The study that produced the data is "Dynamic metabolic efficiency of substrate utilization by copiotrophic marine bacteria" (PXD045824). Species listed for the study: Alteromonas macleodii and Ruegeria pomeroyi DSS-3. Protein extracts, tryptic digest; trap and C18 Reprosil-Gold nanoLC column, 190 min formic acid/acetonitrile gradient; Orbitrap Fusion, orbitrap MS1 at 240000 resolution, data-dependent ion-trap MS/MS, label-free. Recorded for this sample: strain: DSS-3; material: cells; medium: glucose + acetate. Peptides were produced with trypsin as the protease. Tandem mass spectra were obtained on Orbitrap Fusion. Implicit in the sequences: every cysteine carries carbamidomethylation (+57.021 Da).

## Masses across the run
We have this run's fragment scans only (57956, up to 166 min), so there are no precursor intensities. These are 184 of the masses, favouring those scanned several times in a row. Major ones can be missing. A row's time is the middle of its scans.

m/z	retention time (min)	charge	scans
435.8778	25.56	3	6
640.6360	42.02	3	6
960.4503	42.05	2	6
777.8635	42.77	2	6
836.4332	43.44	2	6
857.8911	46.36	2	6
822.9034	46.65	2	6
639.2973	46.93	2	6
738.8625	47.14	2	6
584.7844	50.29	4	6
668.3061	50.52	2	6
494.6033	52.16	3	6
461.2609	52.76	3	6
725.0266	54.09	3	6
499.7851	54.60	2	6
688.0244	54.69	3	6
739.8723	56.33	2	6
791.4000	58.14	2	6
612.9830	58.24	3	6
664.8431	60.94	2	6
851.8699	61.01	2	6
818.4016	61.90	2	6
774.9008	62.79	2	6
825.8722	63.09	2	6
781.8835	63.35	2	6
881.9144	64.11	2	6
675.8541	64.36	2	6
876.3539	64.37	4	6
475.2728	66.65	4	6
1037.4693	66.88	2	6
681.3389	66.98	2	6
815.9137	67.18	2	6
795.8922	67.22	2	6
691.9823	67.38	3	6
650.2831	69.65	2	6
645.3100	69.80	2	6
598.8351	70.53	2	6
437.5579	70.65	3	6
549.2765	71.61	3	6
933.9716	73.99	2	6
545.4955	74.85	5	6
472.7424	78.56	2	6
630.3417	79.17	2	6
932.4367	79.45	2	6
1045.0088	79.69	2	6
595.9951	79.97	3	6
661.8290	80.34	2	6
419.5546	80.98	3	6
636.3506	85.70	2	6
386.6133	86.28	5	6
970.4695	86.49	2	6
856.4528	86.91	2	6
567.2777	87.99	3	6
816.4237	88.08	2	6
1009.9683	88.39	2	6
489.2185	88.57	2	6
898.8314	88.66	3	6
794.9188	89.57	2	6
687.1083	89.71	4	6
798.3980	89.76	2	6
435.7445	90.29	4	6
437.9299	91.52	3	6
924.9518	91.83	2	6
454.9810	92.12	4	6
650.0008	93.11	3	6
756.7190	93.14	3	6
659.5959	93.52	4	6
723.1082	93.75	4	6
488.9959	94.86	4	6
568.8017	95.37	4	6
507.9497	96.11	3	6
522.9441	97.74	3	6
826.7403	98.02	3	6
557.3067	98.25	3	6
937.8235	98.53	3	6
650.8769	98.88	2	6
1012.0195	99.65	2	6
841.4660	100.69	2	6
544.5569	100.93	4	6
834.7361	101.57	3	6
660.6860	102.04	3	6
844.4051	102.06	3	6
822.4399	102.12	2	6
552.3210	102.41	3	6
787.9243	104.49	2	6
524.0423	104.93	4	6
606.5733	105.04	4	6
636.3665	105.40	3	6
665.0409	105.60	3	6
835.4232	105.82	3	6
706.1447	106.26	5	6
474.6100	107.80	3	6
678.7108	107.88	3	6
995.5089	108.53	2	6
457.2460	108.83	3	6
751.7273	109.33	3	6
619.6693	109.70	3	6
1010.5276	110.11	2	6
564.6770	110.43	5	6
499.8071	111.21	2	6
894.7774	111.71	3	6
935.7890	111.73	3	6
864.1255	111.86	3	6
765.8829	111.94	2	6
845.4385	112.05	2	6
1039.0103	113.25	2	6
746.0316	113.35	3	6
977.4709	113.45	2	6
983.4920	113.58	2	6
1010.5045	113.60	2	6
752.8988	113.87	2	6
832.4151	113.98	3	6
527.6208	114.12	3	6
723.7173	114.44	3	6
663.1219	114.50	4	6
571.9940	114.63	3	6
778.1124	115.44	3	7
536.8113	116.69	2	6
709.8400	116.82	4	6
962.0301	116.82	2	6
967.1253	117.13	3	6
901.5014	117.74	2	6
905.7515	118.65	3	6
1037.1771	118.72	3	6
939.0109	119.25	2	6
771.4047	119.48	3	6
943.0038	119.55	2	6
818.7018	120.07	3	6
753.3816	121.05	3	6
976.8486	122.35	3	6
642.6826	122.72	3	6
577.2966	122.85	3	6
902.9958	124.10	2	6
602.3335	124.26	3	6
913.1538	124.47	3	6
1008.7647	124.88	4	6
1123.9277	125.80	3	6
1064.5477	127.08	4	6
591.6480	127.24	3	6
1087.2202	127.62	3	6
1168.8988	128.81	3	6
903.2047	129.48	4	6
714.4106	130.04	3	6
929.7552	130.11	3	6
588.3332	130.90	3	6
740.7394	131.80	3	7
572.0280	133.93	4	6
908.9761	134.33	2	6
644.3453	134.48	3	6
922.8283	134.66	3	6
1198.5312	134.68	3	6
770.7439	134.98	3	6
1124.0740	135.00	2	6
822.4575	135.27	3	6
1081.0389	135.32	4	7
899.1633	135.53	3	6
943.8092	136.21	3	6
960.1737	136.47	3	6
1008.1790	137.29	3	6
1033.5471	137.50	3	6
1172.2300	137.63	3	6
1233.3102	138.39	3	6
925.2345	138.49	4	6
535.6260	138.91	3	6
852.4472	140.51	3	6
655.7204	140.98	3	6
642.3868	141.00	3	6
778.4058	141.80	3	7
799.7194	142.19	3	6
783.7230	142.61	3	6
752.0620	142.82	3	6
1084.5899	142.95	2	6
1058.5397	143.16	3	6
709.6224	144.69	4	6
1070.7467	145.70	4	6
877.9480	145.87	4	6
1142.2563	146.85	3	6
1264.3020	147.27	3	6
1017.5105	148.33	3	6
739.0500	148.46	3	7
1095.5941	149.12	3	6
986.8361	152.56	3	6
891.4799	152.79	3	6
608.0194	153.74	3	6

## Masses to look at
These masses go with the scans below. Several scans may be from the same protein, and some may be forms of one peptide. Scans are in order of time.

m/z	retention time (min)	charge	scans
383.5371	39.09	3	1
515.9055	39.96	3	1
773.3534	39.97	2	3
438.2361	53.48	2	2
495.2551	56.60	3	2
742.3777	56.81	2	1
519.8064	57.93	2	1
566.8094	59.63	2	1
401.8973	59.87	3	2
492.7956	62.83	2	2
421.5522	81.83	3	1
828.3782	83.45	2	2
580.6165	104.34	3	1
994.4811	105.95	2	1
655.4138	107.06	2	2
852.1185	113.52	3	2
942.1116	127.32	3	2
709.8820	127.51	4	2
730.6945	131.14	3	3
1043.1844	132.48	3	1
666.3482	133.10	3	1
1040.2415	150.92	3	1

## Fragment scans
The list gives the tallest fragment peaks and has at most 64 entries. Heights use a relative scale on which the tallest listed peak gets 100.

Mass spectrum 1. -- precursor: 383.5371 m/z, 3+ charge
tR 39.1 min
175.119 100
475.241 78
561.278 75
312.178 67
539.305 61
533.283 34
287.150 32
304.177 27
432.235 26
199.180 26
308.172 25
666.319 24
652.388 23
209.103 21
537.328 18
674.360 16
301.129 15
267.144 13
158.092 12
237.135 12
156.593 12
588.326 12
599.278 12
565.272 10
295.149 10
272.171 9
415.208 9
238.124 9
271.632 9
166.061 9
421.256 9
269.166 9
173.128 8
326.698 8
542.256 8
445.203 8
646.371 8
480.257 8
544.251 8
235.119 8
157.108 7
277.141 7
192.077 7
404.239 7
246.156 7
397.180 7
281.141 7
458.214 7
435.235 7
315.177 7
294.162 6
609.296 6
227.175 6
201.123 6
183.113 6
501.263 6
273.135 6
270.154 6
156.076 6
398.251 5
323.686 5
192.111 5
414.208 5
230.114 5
What it could be:
1. FRQELYHR [high]
From: Nif-specific regulatory protein (ntrX, Q5LRP0)
Labelled peaks:
| m/z | ion |
|---|---|
| 175.119 | y1 +R |
| 312.178 | y2 +H |
| 156.593 | y2++ |
| 475.241 | y3 +Y |
| 238.124 | y3++ |
| 588.326 | y4 +L |
| 501.263 | y7++ +RQE |
| 304.177 | b2 +FR |
| 432.235 | b3 +Q |
| 561.278 | b4 +E |
| 281.141 | b4++ |
| 674.360 | b5 +L |
| 157.108 | y1-H2O |
| 158.092 | y1-NH3 |
| 295.149 | y2-NH3 |
| 458.214 | y3-NH3 |
| 414.208 | y6-H2O++ |
| 287.150 | b2-NH3 |
| 415.208 | b3-NH3 |
| 544.251 | b4-NH3 |
| 404.239 | a3 |
| 533.283 | a4 |
| 646.371 | a5 |
| 273.135 | int YH-CO |
| 301.129 | int YH |

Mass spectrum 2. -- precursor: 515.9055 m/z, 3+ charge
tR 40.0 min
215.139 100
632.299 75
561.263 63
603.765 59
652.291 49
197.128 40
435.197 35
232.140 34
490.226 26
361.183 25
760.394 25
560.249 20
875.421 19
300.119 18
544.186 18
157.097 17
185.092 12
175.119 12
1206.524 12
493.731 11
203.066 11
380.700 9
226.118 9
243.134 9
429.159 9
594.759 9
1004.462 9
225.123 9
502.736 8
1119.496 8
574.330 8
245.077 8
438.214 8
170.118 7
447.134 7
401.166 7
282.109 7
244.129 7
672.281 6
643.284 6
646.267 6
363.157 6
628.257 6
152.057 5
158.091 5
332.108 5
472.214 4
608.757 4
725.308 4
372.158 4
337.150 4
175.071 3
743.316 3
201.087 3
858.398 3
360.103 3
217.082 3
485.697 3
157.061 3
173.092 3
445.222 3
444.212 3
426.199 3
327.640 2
What it could be:
1. ELPSDEDKAAEEGR [high]
From: Nif-specific regulatory protein (ntrX, Q5LRP0)
Labelled peaks:
| m/z | ion |
|---|---|
| 175.119 | y1 +R |
| 232.140 | y2 +G |
| 361.183 | y3 +E |
| 490.226 | y4 +E |
| 561.263 | y5 +A |
| 632.299 | y6 +A |
| 760.394 | y7 +K |
| 380.700 | y7++ |
| 875.421 | y8 +D |
| 438.214 | y8++ |
| 1004.462 | y9 +E |
| 502.736 | y9++ |
| 1119.496 | y10 +D |
| 560.249 | y10++ |
| 1206.524 | y11 +S |
| 603.765 | y11++ |
| 652.291 | y12++ +P |
| 435.197 | y12+++ |
| 243.134 | b2 +EL |
| 158.091 | y1-NH3 |
| 472.214 | y4-H2O |
| 858.398 | y8-NH3 |
| 493.731 | y9-H2O++ |
| 594.759 | y11-H2O++ |
| 643.284 | y12-H2O++ |
| 225.123 | b2-H2O |
| 215.139 | a2 |
| 157.097 | int PS-CO |
| 173.092 | int AE-CO |
| 175.071 | int SD-CO |
| 185.092 | int PS |
| 201.087 | int AE |
| 203.066 | int SD |
| 217.082 | int DE-CO |
| 244.129 | int DK |
| 245.077 | int DE |
| 282.109 | int PSD-H2O |
| 300.119 | int PSD |
| 332.108 | int SDE |
| 360.103 | int DED |
| 401.166 | int AAEE |
| 429.159 | int PSDE |
| 444.212 | int EDKA |
| 447.134 | int SDED |
| 544.186 | int PSDED |
| 672.281 | int PSDEDK |

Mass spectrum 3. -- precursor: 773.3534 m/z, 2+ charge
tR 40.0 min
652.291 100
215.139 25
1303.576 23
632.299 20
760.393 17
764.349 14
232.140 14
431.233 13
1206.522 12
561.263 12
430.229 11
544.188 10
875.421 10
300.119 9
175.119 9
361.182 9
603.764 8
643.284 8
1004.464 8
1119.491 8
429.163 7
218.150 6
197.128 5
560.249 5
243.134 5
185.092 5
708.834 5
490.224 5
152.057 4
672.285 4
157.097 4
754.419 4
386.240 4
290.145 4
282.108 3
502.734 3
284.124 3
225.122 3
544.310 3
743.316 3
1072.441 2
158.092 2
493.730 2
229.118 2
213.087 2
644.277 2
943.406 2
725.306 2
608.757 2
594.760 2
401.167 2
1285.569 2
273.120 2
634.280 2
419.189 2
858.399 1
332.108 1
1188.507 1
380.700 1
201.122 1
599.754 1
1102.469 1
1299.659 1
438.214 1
The same neutral mass as scan 2, in a different charge state and at about the same time. Shared peaks include that scan's y8++, y9, y9++, y10, y10++, y11, y11++ and y12++.
What it could be:
1. ELPSDEDKAAEEGR [high]
From: Nif-specific regulatory protein (ntrX, Q5LRP0)
Labelled peaks:
| m/z | ion |
|---|---|
| 175.119 | y1 +R |
| 232.140 | y2 +G |
| 361.182 | y3 +E |
| 490.224 | y4 +E |
| 561.263 | y5 +A |
| 632.299 | y6 +A |
| 760.393 | y7 +K |
| 380.700 | y7++ |
| 875.421 | y8 +D |
| 438.214 | y8++ |
| 1004.464 | y9 +E |
| 502.734 | y9++ |
| 1119.491 | y10 +D |
| 560.249 | y10++ |
| 1206.522 | y11 +S |
| 603.764 | y11++ |
| 1303.576 | y12 +P |
| 652.291 | y12++ |
| 708.834 | y13++ +L |
| 243.134 | b2 +EL |
| 158.092 | y1-NH3 |
| 858.399 | y8-NH3 |
| 493.730 | y9-H2O++ |
| 1102.469 | y10-NH3 |
| 1188.507 | y11-H2O |
| 594.760 | y11-H2O++ |
| 1285.569 | y12-H2O |
| 643.284 | y12-H2O++ |
| 225.122 | b2-H2O |
| 215.139 | a2 |
| 764.349 | precursor-H2O++ |
| 157.097 | int PS-CO |
| 185.092 | int PS |
| 282.108 | int PSD-H2O |
| 300.119 | int PSD |
| 332.108 | int SDE |
| 401.167 | int AAEE |
| 429.163 | int PSDE |
| 544.188 | int PSDED |
| 672.285 | int PSDEDK |

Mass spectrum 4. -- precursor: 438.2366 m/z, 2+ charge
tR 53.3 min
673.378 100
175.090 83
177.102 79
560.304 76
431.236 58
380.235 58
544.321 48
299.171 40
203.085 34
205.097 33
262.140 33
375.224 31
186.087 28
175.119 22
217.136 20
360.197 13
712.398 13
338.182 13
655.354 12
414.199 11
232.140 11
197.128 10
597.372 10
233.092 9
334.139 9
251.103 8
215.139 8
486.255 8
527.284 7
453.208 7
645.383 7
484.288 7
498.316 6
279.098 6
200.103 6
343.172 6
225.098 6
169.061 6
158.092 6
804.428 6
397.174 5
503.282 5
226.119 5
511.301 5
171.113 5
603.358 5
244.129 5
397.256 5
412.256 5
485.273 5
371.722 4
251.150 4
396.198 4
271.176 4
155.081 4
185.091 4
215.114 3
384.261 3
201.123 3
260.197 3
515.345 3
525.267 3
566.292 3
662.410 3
What it could be:
1. AMIGQLDK [high]
From: Nif-specific regulatory protein (ntrX, Q5LRP0)
Labelled peaks:
| m/z | ion |
|---|---|
| 262.140 | y2 +DK |
| 375.224 | y3 +L |
| 503.282 | y4 +Q |
| 560.304 | y5 +G |
| 804.428 | y7 +MI |
| 203.085 | b2 +AM |
| 244.129 | y2-H2O |
| 485.273 | y4-H2O |
| 486.255 | y4-NH3 |
| 175.090 | a2 |
| 299.171 | int IGQ |
| 412.256 | int IGQL |
| 414.199 | int GQLD |
Another precursor seems to contribute: GFEIAQGR, charge 2, m/z 439.23; its peaks: y1 175.119, b2 205.097, y2 232.140, b3 334.139, y3 360.197, y4 431.236, y5 544.321

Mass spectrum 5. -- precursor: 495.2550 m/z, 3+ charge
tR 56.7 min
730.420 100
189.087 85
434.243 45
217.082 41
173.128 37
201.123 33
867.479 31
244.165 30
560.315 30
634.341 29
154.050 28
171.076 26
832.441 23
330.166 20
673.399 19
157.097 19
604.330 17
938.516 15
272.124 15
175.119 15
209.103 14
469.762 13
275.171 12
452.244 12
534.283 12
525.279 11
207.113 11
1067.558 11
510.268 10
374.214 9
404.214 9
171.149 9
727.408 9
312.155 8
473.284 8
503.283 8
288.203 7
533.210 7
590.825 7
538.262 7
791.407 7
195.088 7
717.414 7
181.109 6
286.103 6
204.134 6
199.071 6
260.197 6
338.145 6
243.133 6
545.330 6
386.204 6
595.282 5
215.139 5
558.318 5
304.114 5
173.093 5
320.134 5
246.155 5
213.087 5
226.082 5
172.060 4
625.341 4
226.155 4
What it could be:
1. SESLEAHGLSVQAR [high]
From: Histidinol dehydrogenase (hisD, Q5LL27)
Labelled peaks:
| m/z | ion |
|---|---|
| 175.119 | y1 +R |
| 246.155 | y2 +A |
| 374.214 | y3 +Q |
| 473.284 | y4 +V |
| 560.315 | y5 +S |
| 673.399 | y6 +L |
| 730.420 | y7 +G |
| 867.479 | y8 +H |
| 434.243 | y8++ |
| 938.516 | y9 +A |
| 469.762 | y9++ |
| 1067.558 | y10 +E |
| 534.283 | y10++ |
| 590.825 | y11++ +L |
| 634.341 | y12++ +S |
| 217.082 | b2 +SE |
| 304.114 | b3 +S |
| 525.279 | y10-H2O++ |
| 625.341 | y12-H2O++ |
| 199.071 | b2-H2O |
| 286.103 | b3-H2O |
| 189.087 | a2 |
| 173.128 | int SL-CO |
| 181.109 | int AH-CO |
| 195.088 | int HG |
| 201.123 | int SL |
| 209.103 | int AH |
| 215.139 | int LE-CO |
| 243.133 | int LE |
| 312.155 | int ESL-H2O |
| 320.134 | int EAH-H2O |
| 330.166 | int ESL |
| 338.145 | int EAH |
| 386.204 | int SVQA |

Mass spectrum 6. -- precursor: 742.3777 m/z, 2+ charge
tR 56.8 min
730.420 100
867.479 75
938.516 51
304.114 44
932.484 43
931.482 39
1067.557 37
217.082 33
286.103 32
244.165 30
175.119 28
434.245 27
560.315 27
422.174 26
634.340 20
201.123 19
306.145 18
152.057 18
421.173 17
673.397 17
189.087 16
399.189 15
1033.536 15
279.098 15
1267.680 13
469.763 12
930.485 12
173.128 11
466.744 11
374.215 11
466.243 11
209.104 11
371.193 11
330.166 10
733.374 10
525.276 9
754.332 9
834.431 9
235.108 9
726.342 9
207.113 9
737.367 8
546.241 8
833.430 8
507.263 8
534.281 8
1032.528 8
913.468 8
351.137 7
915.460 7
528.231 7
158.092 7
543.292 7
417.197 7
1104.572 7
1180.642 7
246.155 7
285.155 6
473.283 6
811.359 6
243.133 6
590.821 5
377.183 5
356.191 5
Same neutral mass as scan 5, at another charge and at about the same time. The peaks in common include scan 5's y8, y8++, y9, y9++, y10, y10++, y11++ and y12++.
What it could be:
1. SESLEAHGLSVQAR [high]
From: Histidinol dehydrogenase (hisD, Q5LL27)
Labelled peaks:
| m/z | ion |
|---|---|
| 175.119 | y1 +R |
| 246.155 | y2 +A |
| 374.215 | y3 +Q |
| 473.283 | y4 +V |
| 560.315 | y5 +S |
| 673.397 | y6 +L |
| 730.420 | y7 +G |
| 867.479 | y8 +H |
| 434.245 | y8++ |
| 938.516 | y9 +A |
| 469.763 | y9++ |
| 1067.557 | y10 +E |
| 534.281 | y10++ |
| 1180.642 | y11 +L |
| 590.821 | y11++ |
| 1267.680 | y12 +S |
| 634.340 | y12++ |
| 217.082 | b2 +SE |
| 304.114 | b3 +S |
| 417.197 | b4 +L |
| 546.241 | b5 +E |
| 754.332 | b7 +AH |
| 811.359 | b8 +G |
| 158.092 | y1-NH3 |
| 543.292 | y5-NH3 |
| 525.276 | y10-H2O++ |
| 286.103 | b3-H2O |
| 399.189 | b4-H2O |
| 528.231 | b5-H2O |
| 189.087 | a2 |
| 726.342 | a7 |
| 733.374 | precursor-H2O++ |
| 173.128 | int SL-CO |
| 201.123 | int SL |
| 209.104 | int AH |
| 243.133 | int LE |
| 330.166 | int ESL |

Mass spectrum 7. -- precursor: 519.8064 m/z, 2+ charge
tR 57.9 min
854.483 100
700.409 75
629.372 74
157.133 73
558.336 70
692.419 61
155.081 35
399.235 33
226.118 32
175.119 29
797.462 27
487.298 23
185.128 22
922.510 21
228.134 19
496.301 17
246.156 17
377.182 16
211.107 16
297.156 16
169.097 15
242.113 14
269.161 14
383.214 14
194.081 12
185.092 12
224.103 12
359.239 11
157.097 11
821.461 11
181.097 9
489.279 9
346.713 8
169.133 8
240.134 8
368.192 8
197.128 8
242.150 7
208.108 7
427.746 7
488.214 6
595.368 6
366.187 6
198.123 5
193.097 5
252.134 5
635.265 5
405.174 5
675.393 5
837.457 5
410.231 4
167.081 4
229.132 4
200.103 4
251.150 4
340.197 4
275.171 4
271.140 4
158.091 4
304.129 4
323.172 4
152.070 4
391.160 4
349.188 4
What it could be:
1. AIGPAAAQLAR [high]
From: Histidinol dehydrogenase (hisD, Q5LL27)
Labelled peaks:
| m/z | ion |
|---|---|
| 175.119 | y1 +R |
| 246.156 | y2 +A |
| 359.239 | y3 +L |
| 487.298 | y4 +Q |
| 558.336 | y5 +A |
| 629.372 | y6 +A |
| 700.409 | y7 +A |
| 797.462 | y8 +P |
| 399.235 | y8++ |
| 854.483 | y9 +G |
| 427.746 | y9++ |
| 185.128 | b2 +AI |
| 242.150 | b3 +G |
| 158.091 | y1-NH3 |
| 229.132 | y2-NH3 |
| 837.457 | y9-NH3 |
| 157.133 | a2 |
| 155.081 | int GP |
| 169.097 | int PA |
| 200.103 | int AQ |
| 226.118 | int GPA |
| 240.134 | int PAA |
| 271.140 | int AAQ |
| 297.156 | int GPAA |
Another precursor seems to contribute: VQPSGYTEPVLHAR, charge 3, m/z 518.61; its peaks: b2 228.134, y3 383.214, y4 496.301, y5 595.368, y6 692.419, y7 821.461, y8 922.510

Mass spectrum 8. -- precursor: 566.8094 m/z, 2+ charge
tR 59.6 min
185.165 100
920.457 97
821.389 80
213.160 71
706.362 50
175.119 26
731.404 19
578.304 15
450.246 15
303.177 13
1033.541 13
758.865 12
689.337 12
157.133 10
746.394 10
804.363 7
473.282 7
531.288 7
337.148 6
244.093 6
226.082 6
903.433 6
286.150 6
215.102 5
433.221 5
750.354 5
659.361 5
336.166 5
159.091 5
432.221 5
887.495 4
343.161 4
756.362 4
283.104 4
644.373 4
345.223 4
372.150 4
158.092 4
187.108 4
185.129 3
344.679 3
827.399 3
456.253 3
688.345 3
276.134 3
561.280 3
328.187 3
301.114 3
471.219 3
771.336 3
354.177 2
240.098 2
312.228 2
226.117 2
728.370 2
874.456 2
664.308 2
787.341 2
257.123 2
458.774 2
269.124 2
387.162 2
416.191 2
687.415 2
What it could be:
1. VLVDQQFQR [high]
From: Nif-specific regulatory protein (ntrX, Q5LRP0)
Labelled peaks:
| m/z | ion |
|---|---|
| 175.119 | y1 +R |
| 303.177 | y2 +Q |
| 450.246 | y3 +F |
| 578.304 | y4 +Q |
| 706.362 | y5 +Q |
| 821.389 | y6 +D |
| 920.457 | y7 +V |
| 1033.541 | y8 +L |
| 213.160 | b2 +VL |
| 312.228 | b3 +V |
| 158.092 | y1-NH3 |
| 286.150 | y2-NH3 |
| 433.221 | y3-NH3 |
| 561.280 | y4-NH3 |
| 689.337 | y5-NH3 |
| 804.363 | y6-NH3 |
| 903.433 | y7-NH3 |
| 185.165 | a2 |
| 187.108 | int VD-CO |
| 215.102 | int VD |
| 244.093 | int DQ |
| 257.123 | int QQ |
| 276.134 | int QF |
| 328.187 | int LVD |
| 343.161 | int VDQ |
| 372.150 | int DQQ |
| 471.219 | int VDQQ |
Another precursor seems to contribute: ALGNRDEAQSWQAVR, charge 3, m/z 567.62; its peaks: b2 185.129, y3 345.223, y4 473.282, y5 659.361, y6 746.394, b7 756.362, b8 827.399, y7 874.456

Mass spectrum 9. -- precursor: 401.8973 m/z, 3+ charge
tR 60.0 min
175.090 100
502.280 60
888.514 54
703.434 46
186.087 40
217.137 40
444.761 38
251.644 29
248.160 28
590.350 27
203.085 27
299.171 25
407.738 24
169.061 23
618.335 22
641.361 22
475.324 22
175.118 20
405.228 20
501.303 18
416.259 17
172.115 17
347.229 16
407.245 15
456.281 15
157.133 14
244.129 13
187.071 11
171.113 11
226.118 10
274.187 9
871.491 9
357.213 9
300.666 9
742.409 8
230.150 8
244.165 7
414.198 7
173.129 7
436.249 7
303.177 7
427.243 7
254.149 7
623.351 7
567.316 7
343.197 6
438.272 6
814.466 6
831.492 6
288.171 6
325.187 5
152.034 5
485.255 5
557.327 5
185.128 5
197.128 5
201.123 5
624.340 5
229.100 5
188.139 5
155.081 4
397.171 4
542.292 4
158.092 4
Relative to scan 4, this peptide measures about 328.21 Da heavier. Recurring here: scan 4's b2. Moved by the same mass: that scan's y2 to 590.350 (y5 here), y3 to 703.434 (y6 here), y4 to 831.492 (y7 here), y5 to 888.514 (y8 here).
What it could be:
1. AMIGQLDKVTK [high]
From: Nif-specific regulatory protein (ntrX, Q5LRP0)
Labelled peaks:
| m/z | ion |
|---|---|
| 248.160 | y2 +TK |
| 347.229 | y3 +V |
| 475.324 | y4 +K |
| 590.350 | y5 +D |
| 703.434 | y6 +L |
| 831.492 | y7 +Q |
| 888.514 | y8 +G |
| 444.761 | y8++ |
| 501.303 | y9++ +I |
| 203.085 | b2 +AM |
| 230.150 | y2-H2O |
| 814.466 | y7-NH3 |
| 407.245 | y7-H2O++ |
| 407.738 | y7-NH3++ |
| 871.491 | y8-NH3 |
| 436.249 | y8-NH3++ |
| 175.090 | a2 |
| 288.171 | a3 |
| 158.092 | int GQ-CO |
| 171.113 | int IG |
| 173.129 | int VT-CO |
| 186.087 | int GQ |
| 201.123 | int VT |
| 244.129 | int DK |
| 299.171 | int IGQ |
| 343.197 | int DKV |
| 357.213 | int LDK |
| 414.198 | int GQLD |
| 456.281 | int LDKV |

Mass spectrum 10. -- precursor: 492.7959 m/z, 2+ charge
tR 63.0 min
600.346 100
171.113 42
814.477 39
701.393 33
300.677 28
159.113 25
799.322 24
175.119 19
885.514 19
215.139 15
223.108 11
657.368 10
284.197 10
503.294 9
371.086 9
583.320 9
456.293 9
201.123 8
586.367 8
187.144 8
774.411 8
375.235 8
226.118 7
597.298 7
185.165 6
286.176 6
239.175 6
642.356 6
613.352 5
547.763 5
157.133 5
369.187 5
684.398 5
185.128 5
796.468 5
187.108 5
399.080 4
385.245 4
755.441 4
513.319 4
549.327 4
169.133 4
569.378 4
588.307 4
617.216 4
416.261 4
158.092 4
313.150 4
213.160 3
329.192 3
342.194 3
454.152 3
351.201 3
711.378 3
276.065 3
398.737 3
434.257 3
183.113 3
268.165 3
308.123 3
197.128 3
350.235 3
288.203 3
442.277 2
What it could be:
1. VALTPQSLR [high]
From: Histidinol dehydrogenase (hisD, Q5LL27)
Labelled peaks:
| m/z | ion |
|---|---|
| 175.119 | y1 +R |
| 288.203 | y2 +L |
| 375.235 | y3 +S |
| 503.294 | y4 +Q |
| 600.346 | y5 +P |
| 300.677 | y5++ |
| 701.393 | y6 +T |
| 351.201 | y6++ |
| 814.477 | y7 +L |
| 885.514 | y8 +A |
| 171.113 | b2 +VA |
| 284.197 | b3 +L |
| 385.245 | b4 +T |
| 158.092 | y1-NH3 |
| 583.320 | y5-NH3 |
| 342.194 | y6-H2O++ |
| 796.468 | y7-H2O |
| 398.737 | y7-H2O++ |
| 434.257 | y8-H2O++ |
| 157.133 | int AL-CO |
| 183.113 | int SL-H2O |
| 185.128 | int AL |
| 187.144 | int LT-CO |
| 197.128 | int LT-H2O |
| 201.123 | int SL |
| 215.139 | int LT |
| 226.118 | int PQ |
| 268.165 | int ALT-H2O |
| 286.176 | int ALT |
| 313.150 | int PQS |

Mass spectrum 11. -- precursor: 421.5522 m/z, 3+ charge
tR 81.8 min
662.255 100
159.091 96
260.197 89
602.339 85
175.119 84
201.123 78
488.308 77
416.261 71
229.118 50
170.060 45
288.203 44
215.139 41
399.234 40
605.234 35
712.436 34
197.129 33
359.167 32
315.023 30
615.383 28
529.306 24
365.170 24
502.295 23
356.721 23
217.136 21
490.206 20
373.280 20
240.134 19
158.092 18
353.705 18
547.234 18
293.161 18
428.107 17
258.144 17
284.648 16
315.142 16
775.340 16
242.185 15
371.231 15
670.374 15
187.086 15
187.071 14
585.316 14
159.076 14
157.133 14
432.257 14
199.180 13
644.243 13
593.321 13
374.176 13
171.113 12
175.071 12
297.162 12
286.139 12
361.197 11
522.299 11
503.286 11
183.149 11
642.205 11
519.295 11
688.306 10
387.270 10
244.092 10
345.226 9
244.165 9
What it could be:
1. DSRMDGIDILK [high]
From: Nif-specific regulatory protein (ntrX, Q5LRP0)
Labelled peaks:
| m/z | ion |
|---|---|
| 260.197 | y2 +LK |
| 373.280 | y3 +I |
| 488.308 | y4 +D |
| 359.167 | b3 +DSR |
| 490.206 | b4 +M |
| 605.234 | b5 +D |
| 662.255 | b6 +G |
| 775.340 | b7 +I |
| 242.185 | y2-H2O |
| 644.243 | b6-H2O |
| 175.071 | a2 |
| 286.139 | int DGI |

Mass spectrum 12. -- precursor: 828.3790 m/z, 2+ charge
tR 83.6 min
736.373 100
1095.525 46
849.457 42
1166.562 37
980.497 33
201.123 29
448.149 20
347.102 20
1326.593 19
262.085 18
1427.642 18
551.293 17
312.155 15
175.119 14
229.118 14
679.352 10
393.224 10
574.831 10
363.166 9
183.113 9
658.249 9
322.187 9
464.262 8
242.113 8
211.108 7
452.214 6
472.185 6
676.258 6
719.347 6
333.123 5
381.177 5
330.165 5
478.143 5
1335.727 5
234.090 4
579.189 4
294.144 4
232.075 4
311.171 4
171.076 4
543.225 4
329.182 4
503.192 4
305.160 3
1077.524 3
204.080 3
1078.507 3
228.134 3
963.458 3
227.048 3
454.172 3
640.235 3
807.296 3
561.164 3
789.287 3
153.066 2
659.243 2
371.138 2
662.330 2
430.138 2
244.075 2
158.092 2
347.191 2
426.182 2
What it could be:
1. EVTCADMIGQSAAFR [high]
From: Nif-specific regulatory protein (ntrX, Q5LRP0)
Labelled peaks:
| m/z | ion |
|---|---|
| 175.119 | y1 +R |
| 322.187 | y2 +F |
| 393.224 | y3 +A |
| 464.262 | y4 +A |
| 551.293 | y5 +S |
| 679.352 | y6 +Q |
| 736.373 | y7 +G |
| 849.457 | y8 +I |
| 980.497 | y9 +M |
| 1095.525 | y10 +D |
| 1166.562 | y11 +A |
| 1326.593 | y12 +C |
| 1427.642 | y13 +T |
| 229.118 | b2 +EV |
| 330.165 | b3 +T |
| 676.258 | b6 +CAD |
| 807.296 | b7 +M |
| 158.092 | y1-NH3 |
| 305.160 | y2-NH3 |
| 662.330 | y6-NH3 |
| 719.347 | y7-NH3 |
| 1077.524 | y10-H2O |
| 1078.507 | y10-NH3 |
| 211.108 | b2-H2O |
| 312.155 | b3-H2O |
| 472.185 | b4-H2O |
| 543.225 | b5-H2O |
| 658.249 | b6-H2O |
| 789.287 | b7-H2O |
| 201.123 | a2 |
| 204.080 | int CA-CO |
| 232.075 | int CA |
| 234.090 | int TC-CO |
| 244.075 | int TC-H2O |
| 262.085 | int TC |
| 333.123 | int TCA |
| 347.102 | int CAD |
| 448.149 | int TCAD |
| 478.143 | int CADM |

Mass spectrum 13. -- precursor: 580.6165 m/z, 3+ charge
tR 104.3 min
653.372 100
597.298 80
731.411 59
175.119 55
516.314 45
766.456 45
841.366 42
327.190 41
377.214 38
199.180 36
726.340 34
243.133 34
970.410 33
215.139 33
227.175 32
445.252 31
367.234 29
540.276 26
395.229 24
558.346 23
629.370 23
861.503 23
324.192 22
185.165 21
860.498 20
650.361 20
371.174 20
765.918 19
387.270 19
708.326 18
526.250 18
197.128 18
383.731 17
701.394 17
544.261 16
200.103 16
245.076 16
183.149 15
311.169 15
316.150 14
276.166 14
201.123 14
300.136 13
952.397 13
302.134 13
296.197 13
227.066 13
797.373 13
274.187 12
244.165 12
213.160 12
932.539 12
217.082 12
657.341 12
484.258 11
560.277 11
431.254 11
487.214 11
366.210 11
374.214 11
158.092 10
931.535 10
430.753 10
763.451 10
What it could be:
1. ELVSDILEDEGYTTR [high]
From: Nif-specific regulatory protein (ntrX, Q5LRP0)
Labelled peaks:
| m/z | ion |
|---|---|
| 175.119 | y1 +R |
| 276.166 | y2 +T |
| 377.214 | y3 +T |
| 540.276 | y4 +Y |
| 597.298 | y5 +G |
| 726.340 | y6 +E |
| 841.366 | y7 +D |
| 970.410 | y8 +E |
| 243.133 | b2 +EL |
| 544.261 | b5 +VSD |
| 657.341 | b6 +I |
| 158.092 | y1-NH3 |
| 708.326 | y6-H2O |
| 952.397 | y8-H2O |
| 324.192 | b3-H2O |
| 526.250 | b5-H2O |
| 215.139 | a2 |
| 302.134 | int VSD |
| 316.150 | int SDI |

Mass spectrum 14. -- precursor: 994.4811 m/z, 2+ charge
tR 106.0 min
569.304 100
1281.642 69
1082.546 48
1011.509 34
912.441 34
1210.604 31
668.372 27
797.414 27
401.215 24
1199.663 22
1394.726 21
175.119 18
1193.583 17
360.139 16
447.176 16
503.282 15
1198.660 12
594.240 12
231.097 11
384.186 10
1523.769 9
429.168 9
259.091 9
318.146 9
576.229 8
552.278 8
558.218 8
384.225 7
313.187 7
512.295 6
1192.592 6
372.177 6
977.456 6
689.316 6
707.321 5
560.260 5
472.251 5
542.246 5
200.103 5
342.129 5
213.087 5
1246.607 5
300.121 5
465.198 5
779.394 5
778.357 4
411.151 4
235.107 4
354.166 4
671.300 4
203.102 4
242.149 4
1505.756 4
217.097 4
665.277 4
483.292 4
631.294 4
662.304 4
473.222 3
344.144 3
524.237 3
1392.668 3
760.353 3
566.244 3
What it could be:
1. FSTEEIAQAVDEVPAPER [high]
From: Histidinol dehydrogenase (hisD, Q5LL27)
Labelled peaks:
| m/z | ion |
|---|---|
| 175.119 | y1 +R |
| 401.215 | y3 +PE |
| 472.251 | y4 +A |
| 569.304 | y5 +P |
| 668.372 | y6 +V |
| 797.414 | y7 +E |
| 912.441 | y8 +D |
| 1011.509 | y9 +V |
| 1082.546 | y10 +A |
| 1210.604 | y11 +Q |
| 1281.642 | y12 +A |
| 1394.726 | y13 +I |
| 1523.769 | y14 +E |
| 235.107 | b2 +FS |
| 465.198 | b4 +TE |
| 594.240 | b5 +E |
| 707.321 | b6 +I |
| 778.357 | b7 +A |
| 977.456 | b9 +QA |
| 384.186 | y3-NH3 |
| 552.278 | y5-NH3 |
| 1192.592 | y11-H2O |
| 1193.583 | y11-NH3 |
| 1505.756 | y14-H2O |
| 217.097 | b2-H2O |
| 318.146 | b3-H2O |
| 576.229 | b5-H2O |
| 689.316 | b6-H2O |
| 760.353 | b7-H2O |
| 566.244 | a5 |
| 200.103 | int AQ |
| 203.102 | int TE-CO |
| 213.087 | int TE-H2O |
| 231.097 | int TE |
| 259.091 | int EE |
| 313.187 | int IAQ |
| 342.129 | int TEE-H2O |
| 344.144 | int VDE |
| 354.166 | int EEI-H2O |
| 360.139 | int TEE |
| 372.177 | int EEI |
| 384.225 | int IAQA |
| 473.222 | int TEEI |

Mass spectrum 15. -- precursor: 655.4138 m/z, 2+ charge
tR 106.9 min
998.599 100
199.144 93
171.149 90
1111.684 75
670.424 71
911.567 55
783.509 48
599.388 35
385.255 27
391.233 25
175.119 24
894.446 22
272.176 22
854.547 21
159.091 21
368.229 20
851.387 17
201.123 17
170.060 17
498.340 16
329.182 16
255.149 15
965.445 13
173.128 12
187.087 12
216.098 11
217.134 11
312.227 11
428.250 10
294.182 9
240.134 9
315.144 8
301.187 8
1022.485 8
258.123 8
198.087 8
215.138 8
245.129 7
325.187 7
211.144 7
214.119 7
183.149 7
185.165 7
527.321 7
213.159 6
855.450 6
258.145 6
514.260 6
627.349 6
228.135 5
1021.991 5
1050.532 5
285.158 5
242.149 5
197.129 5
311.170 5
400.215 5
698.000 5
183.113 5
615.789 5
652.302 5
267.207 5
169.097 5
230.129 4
What it could be:
1. VVLSGALATLPLR [high]
From: Nif-specific regulatory protein (ntrX, Q5LRP0)
Labelled peaks:
| m/z | ion |
|---|---|
| 175.119 | y1 +R |
| 385.255 | y3 +PL |
| 498.340 | y4 +L |
| 599.388 | y5 +T |
| 670.424 | y6 +A |
| 783.509 | y7 +L |
| 854.547 | y8 +A |
| 911.567 | y9 +G |
| 998.599 | y10 +S |
| 1111.684 | y11 +L |
| 199.144 | b2 +VV |
| 312.227 | b3 +L |
| 527.321 | b6 +SGA |
| 368.229 | y3-NH3 |
| 171.149 | a2 |
| 173.128 | int LS-CO |
| 183.113 | int LS-H2O |
| 183.149 | int LP-CO |
| 185.165 | int VL-CO |
| 197.129 | int TL-H2O |
| 198.087 | int SGA-H2O |
| 201.123 | int LS |
| 211.144 | int LP |
| 213.159 | int VL |
| 215.138 | int TL |
| 216.098 | int SGA |
| 240.134 | int LSG-H2O |
| 242.149 | int GAL |
| 258.145 | int LSG |
| 329.182 | int LSGA |

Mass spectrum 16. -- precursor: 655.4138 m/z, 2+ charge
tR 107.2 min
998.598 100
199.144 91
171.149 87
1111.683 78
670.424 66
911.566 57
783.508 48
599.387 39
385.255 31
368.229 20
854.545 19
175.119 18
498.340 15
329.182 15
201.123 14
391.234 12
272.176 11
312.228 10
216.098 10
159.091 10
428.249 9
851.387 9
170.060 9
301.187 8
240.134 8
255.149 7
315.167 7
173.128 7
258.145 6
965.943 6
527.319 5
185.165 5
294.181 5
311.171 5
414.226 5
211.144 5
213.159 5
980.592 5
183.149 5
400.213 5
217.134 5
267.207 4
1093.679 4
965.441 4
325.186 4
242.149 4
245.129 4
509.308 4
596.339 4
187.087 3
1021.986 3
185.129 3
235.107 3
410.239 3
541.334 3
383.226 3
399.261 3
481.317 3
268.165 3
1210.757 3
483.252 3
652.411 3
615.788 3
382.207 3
The same precursor as scan 15 and at about the same time. The peaks in common include scan 15's y4, y5, y6, y7, y8, y9, y10 and y11.
What it could be:
1. VVLSGALATLPLR [high]
From: Nif-specific regulatory protein (ntrX, Q5LRP0)
Labelled peaks:
| m/z | ion |
|---|---|
| 175.119 | y1 +R |
| 385.255 | y3 +PL |
| 498.340 | y4 +L |
| 599.387 | y5 +T |
| 670.424 | y6 +A |
| 783.508 | y7 +L |
| 854.545 | y8 +A |
| 911.566 | y9 +G |
| 998.598 | y10 +S |
| 1111.683 | y11 +L |
| 1210.757 | y12 +V |
| 199.144 | b2 +VV |
| 312.228 | b3 +L |
| 399.261 | b4 +S |
| 527.319 | b6 +GA |
| 368.229 | y3-NH3 |
| 481.317 | y4-NH3 |
| 652.411 | y6-H2O |
| 980.592 | y10-H2O |
| 1093.679 | y11-H2O |
| 509.308 | b6-H2O |
| 171.149 | a2 |
| 173.128 | int LS-CO |
| 183.149 | int LP-CO |
| 185.129 | int AL |
| 185.165 | int VL-CO |
| 201.123 | int LS |
| 211.144 | int LP |
| 213.159 | int VL |
| 216.098 | int SGA |
| 240.134 | int LSG-H2O |
| 242.149 | int GAL |
| 258.145 | int LSG |
| 329.182 | int LSGA |
| 383.226 | int ATLP |

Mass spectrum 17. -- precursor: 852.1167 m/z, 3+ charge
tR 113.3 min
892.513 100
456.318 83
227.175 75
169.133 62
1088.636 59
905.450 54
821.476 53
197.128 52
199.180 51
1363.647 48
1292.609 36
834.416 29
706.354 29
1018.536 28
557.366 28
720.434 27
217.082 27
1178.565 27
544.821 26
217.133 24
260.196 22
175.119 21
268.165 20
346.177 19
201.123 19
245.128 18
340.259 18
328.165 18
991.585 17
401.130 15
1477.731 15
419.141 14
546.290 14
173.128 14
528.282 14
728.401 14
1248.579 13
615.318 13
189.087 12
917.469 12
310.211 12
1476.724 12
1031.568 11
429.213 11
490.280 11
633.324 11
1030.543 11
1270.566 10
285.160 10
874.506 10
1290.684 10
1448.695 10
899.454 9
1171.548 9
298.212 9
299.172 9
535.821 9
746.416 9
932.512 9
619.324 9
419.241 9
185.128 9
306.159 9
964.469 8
What it could be: unassigned

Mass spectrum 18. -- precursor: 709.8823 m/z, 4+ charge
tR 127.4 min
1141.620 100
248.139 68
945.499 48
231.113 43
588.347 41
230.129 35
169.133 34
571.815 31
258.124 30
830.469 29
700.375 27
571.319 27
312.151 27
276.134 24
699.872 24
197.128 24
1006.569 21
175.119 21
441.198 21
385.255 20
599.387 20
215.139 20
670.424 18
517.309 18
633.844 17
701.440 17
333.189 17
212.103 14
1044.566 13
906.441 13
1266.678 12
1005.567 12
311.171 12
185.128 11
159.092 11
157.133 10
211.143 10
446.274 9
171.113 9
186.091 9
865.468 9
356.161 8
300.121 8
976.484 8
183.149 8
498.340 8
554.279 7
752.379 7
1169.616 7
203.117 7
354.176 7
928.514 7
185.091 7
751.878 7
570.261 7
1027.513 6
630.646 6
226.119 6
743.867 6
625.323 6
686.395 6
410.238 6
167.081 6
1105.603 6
Compared with scan 15, the neutral mass is about 1526.69 Da heavier. Shared peaks include that scan's y1, y3, y4, y5 and y6.
What it could be:
1. ELPSDEDKAAEEGRVVLSGALATLPLR [fairly high]
From: Nif-specific regulatory protein (ntrX, Q5LRP0)
Labelled peaks:
| m/z | ion |
|---|---|
| 175.119 | y1 +R |
| 385.255 | y3 +PL |
| 498.340 | y4 +L |
| 599.387 | y5 +T |
| 670.424 | y6 +A |
| 865.468 | y25+++ |
| 1027.513 | b20++ |
| 215.139 | a2 |
Another precursor seems to contribute: QFPVDEIAALASR, charge 2, m/z 708.88; its peaks: b2 276.134, y3 333.189, y4 446.274, y5 517.309, y6 588.347, y8 830.469, y9 945.499, y10 1044.566, y11 1141.620

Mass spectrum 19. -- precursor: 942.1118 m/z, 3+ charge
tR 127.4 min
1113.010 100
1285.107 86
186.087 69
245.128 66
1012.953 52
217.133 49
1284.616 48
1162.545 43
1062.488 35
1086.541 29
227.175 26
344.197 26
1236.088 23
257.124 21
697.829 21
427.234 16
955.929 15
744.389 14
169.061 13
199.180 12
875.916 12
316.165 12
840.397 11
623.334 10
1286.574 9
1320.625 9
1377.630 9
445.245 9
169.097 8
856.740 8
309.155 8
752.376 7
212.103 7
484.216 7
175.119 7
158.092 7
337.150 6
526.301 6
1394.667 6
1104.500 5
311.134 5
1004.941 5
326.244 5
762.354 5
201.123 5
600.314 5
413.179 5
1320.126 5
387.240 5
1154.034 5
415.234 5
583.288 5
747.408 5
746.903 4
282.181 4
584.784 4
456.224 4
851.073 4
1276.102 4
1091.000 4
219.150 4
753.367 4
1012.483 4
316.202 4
What it could be:
1. ANAPFVTVNCAGVEPERMEEMLFGR [high]
From: Nif-specific regulatory protein (ntrX, Q5LRP0)
Labelled peaks:
| m/z | ion |
|---|---|
| 175.119 | y1 +R |
| 623.334 | y5 |
| 752.376 | y6 +E |
| 584.784 | y9++ +RME |
| 1394.667 | y11 +PE |
| 697.829 | y11++ |
| 762.354 | y12++ +E |
| 840.397 | y14++ +GV |
| 875.916 | y15++ +A |
| 955.929 | y16++ +C |
| 1012.953 | y17++ +N |
| 1062.488 | y18++ +V |
| 1113.010 | y19++ +T |
| 1162.545 | y20++ +V |
| 1236.088 | y21++ +F |
| 1284.616 | y22++ +P |
| 856.740 | y22+++ |
| 1320.126 | y23++ +A |
| 186.087 | b2 +AN |
| 257.124 | b3 +A |
| 600.314 | b6 +PFV |
| 1377.630 | y11-NH3 |
| 1104.500 | y19-NH3++ |
| 1154.034 | y20-NH3++ |
| 1276.102 | y22-NH3++ |
| 169.061 | b2-NH3 |
| 337.150 | b4-NH3 |
| 484.216 | b5-NH3 |
| 583.288 | b6-NH3 |
| 158.092 | a2 |
| 169.097 | int AP |
| 201.123 | int VT |
| 217.133 | int PF-CO |
| 245.128 | int PF |
| 316.165 | int APF |
| 344.197 | int PFV |
| 415.234 | int APFV |
| 445.245 | int PFVT |
| 1285.107 | y22++ isotope |
| 1320.625 | y23++ isotope |

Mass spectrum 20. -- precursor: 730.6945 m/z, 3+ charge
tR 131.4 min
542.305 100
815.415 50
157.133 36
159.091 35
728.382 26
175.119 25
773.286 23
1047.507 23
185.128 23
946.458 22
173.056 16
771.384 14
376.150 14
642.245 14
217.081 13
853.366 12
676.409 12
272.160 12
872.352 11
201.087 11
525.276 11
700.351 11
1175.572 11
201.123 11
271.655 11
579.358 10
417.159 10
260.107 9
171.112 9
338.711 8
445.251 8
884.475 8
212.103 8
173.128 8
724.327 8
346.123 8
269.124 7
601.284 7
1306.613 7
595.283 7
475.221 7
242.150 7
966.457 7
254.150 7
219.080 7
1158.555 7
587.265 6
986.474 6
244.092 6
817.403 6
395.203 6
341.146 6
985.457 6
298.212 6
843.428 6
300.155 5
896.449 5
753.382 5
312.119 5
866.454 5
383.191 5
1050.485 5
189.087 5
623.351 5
What it could be:
1. ALSEEAVALMQTMSWPGNVR [high]
From: Nif-specific regulatory protein (ntrX, Q5LRP0)
Labelled peaks:
| m/z | ion |
|---|---|
| 175.119 | y1 +R |
| 445.251 | y4 +GNV |
| 542.305 | y5 +P |
| 271.655 | y5++ |
| 728.382 | y6 +W |
| 815.415 | y7 +S |
| 946.458 | y8 +M |
| 1047.507 | y9 +T |
| 1175.572 | y10 +Q |
| 1306.613 | y11 +M |
| 185.128 | b2 +AL |
| 272.160 | b3 +S |
| 601.284 | b6 +EEA |
| 700.351 | b7 +V |
| 771.384 | b8 +A |
| 884.475 | b9 +L |
| 525.276 | y5-NH3 |
| 254.150 | b3-H2O |
| 383.191 | b4-H2O |
| 753.382 | b8-H2O |
| 866.454 | b9-H2O |
| 157.133 | a2 |
| 171.112 | int AV |
| 173.128 | int LS-CO |
| 189.087 | int SE-CO |
| 201.087 | int EA |
| 201.123 | int LS |
| 217.081 | int SE |
| 219.080 | int MS |
| 242.150 | int AVA |
| 260.107 | int MQ |
| 269.124 | int PGN |
| 300.155 | int EAV |
| 346.123 | int SEE |
| 417.159 | int SEEA |
| 159.091 | imm(W) |

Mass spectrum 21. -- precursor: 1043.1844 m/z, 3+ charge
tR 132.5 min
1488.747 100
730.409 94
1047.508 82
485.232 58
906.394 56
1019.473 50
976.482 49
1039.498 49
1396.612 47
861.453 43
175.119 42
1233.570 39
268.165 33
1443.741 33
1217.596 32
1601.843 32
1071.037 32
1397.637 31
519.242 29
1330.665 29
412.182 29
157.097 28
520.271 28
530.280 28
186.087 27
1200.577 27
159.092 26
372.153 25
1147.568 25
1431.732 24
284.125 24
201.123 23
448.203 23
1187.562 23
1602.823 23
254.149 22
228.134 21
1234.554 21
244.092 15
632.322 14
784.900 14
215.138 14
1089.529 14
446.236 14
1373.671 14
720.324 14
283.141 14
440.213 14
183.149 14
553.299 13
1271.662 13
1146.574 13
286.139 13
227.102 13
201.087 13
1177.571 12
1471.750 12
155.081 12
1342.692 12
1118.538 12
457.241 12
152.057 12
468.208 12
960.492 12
What it could be:
1. GVEPGLLEQAHGGVVFFDEVADMPLGTQSK [fairly high]
From: Nif-specific regulatory protein (ntrX, Q5LRP0)
Labelled peaks:
| m/z | ion |
|---|---|
| 520.271 | y5 |
| 730.409 | y7 +PL |
| 861.453 | y8 +M |
| 976.482 | y9 +D |
| 1047.508 | y10 +A |
| 1146.574 | y11 +V |
| 157.097 | b2 +GV |
| 286.139 | b3 +E |
| 440.213 | b5 +PG |
| 553.299 | b6 +L |
| 1443.741 | b15 |
| 268.165 | int PGL |
| 284.125 | int EPG |

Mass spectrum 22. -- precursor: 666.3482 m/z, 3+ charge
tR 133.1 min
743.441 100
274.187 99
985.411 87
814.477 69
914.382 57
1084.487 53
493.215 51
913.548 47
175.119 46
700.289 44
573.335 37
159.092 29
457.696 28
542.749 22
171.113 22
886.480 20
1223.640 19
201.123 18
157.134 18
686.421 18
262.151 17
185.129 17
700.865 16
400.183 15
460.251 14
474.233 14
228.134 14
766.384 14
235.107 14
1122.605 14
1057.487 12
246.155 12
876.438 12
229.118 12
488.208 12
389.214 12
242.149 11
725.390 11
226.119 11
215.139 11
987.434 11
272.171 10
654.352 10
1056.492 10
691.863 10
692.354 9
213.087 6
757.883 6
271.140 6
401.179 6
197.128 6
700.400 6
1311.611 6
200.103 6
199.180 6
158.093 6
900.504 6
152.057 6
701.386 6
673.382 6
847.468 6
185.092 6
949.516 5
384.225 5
What it could be:
1. REDSPDVDAVVAGIIADVR [high]
From: Histidinol dehydrogenase (hisD, Q5LL27)
Labelled peaks:
| m/z | ion |
|---|---|
| 175.119 | y1 +R |
| 274.187 | y2 +V |
| 389.214 | y3 +D |
| 460.251 | y4 +A |
| 573.335 | y5 +I |
| 686.421 | y6 +I |
| 743.441 | y7 +G |
| 814.477 | y8 +A |
| 913.548 | y9 +V |
| 401.179 | b3 +RED |
| 488.208 | b4 +S |
| 700.289 | b6 +PD |
| 400.183 | b7++ +V |
| 914.382 | b8 +D |
| 457.696 | b8++ |
| 493.215 | b9++ +A |
| 1084.487 | b10 +V |
| 542.749 | b10++ |
| 1311.611 | b13 +VAG |
| 158.093 | y1-NH3 |
| 1056.492 | a10 |
| 157.134 | int IA-CO |
| 171.113 | int AV |
| 185.092 | int SP |
| 185.129 | int IA |
| 213.087 | int PD |
| 228.134 | int VAG |
| 242.149 | int AGI |
| 1057.487 | a10 isotope |

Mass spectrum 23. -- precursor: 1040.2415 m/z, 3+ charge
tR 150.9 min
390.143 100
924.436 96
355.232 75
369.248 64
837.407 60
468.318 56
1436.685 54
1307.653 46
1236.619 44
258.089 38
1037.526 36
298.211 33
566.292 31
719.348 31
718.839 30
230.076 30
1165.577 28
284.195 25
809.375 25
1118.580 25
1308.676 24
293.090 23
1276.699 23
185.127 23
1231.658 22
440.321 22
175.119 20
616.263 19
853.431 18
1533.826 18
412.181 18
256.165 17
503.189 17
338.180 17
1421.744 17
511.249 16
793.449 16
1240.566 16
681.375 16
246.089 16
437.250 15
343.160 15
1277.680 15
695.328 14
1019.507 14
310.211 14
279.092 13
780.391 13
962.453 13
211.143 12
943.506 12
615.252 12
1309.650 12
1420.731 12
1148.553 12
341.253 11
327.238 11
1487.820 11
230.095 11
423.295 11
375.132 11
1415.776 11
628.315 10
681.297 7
What it could be:
1. LAIAVPTPDGQVNPLVLLAAQISGVDEVYR [high]
From: Histidinol dehydrogenase (hisD, Q5LL27)
Labelled peaks:
| m/z | ion |
|---|---|
| 175.119 | y1 +R |
| 338.180 | y2 +Y |
| 437.250 | y3 +V |
| 566.292 | y4 +E |
| 780.391 | y6 +VD |
| 837.407 | y7 +G |
| 924.436 | y8 +S |
| 1037.526 | y9 +I |
| 1165.577 | y10 +Q |
| 1236.619 | y11 +A |
| 1307.653 | y12 +A |
| 1420.731 | y13 +L |
| 1533.826 | y14 +L |
| 1277.680 | y24++ |
| 185.127 | b2 +LA |
| 298.211 | b3 +I |
| 369.248 | b4 +A |
| 468.318 | b5 +V |
| 1276.699 | b13 |
| 1019.507 | y9-H2O |
| 1148.553 | y10-NH3 |
| 341.253 | a4 |
| 440.321 | a5 |
| 211.143 | int PL |
| 256.165 | int AIA |
| 284.195 | int IAV |
| 310.211 | int PLV |
| 355.232 | int AIAV |
| 423.295 | int PLVL |
| 1421.744 | y13 isotope |

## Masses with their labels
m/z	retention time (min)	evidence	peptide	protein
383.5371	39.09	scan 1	FRQELYHR	ntrX
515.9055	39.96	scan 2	ELPSDEDKAAEEGR	ntrX
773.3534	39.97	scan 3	ELPSDEDKAAEEGR	ntrX
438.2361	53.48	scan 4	AMIGQLDK	ntrX
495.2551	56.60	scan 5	SESLEAHGLSVQAR	hisD
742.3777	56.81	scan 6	SESLEAHGLSVQAR	hisD
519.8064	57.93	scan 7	AIGPAAAQLAR	hisD
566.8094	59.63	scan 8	VLVDQQFQR	ntrX
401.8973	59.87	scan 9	AMIGQLDKVTK	ntrX
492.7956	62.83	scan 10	VALTPQSLR	hisD
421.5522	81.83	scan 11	DSRMDGIDILK	ntrX
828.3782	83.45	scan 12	EVTCADMIGQSAAFR	ntrX
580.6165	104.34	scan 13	ELVSDILEDEGYTTR	ntrX
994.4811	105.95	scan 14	FSTEEIAQAVDEVPAPER	hisD
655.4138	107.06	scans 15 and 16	VVLSGALATLPLR	ntrX
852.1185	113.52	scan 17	unlabelled	-
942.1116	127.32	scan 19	ANAPFVTVNCAGVEPERMEEMLFGR	ntrX
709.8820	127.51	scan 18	ELPSDEDKAAEEGRVVLSGALATLPLR	ntrX
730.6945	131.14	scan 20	ALSEEAVALMQTMSWPGNVR	ntrX
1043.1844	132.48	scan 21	GVEPGLLEQAHGGVVFFDEVADMPLGTQSK	ntrX
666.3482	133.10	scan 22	REDSPDVDAVVAGIIADVR	hisD
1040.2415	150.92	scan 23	LAIAVPTPDGQVNPLVLLAAQISGVDEVYR	hisD

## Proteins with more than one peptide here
- Scans 1, 2, 3, 4, 8, 9, 11, 12, 13, 15, 16, 18, 19, 20 and 21: 13 peptides of Nif-specific regulatory protein (ntrX, Q5LRP0). These scans cover residues 15-29, 57-67, 135-160, 189-213, 219-248, 252-260, 290-297, 336-355 and 378-404 of its 470 residues.
- Scans 5, 6, 7, 10, 14, 22 and 23: 6 peptides of Histidinol dehydrogenase (hisD, Q5LL27). These scans cover residues 24-42, 59-85, 157-186 and 403-427 of its 433 residues.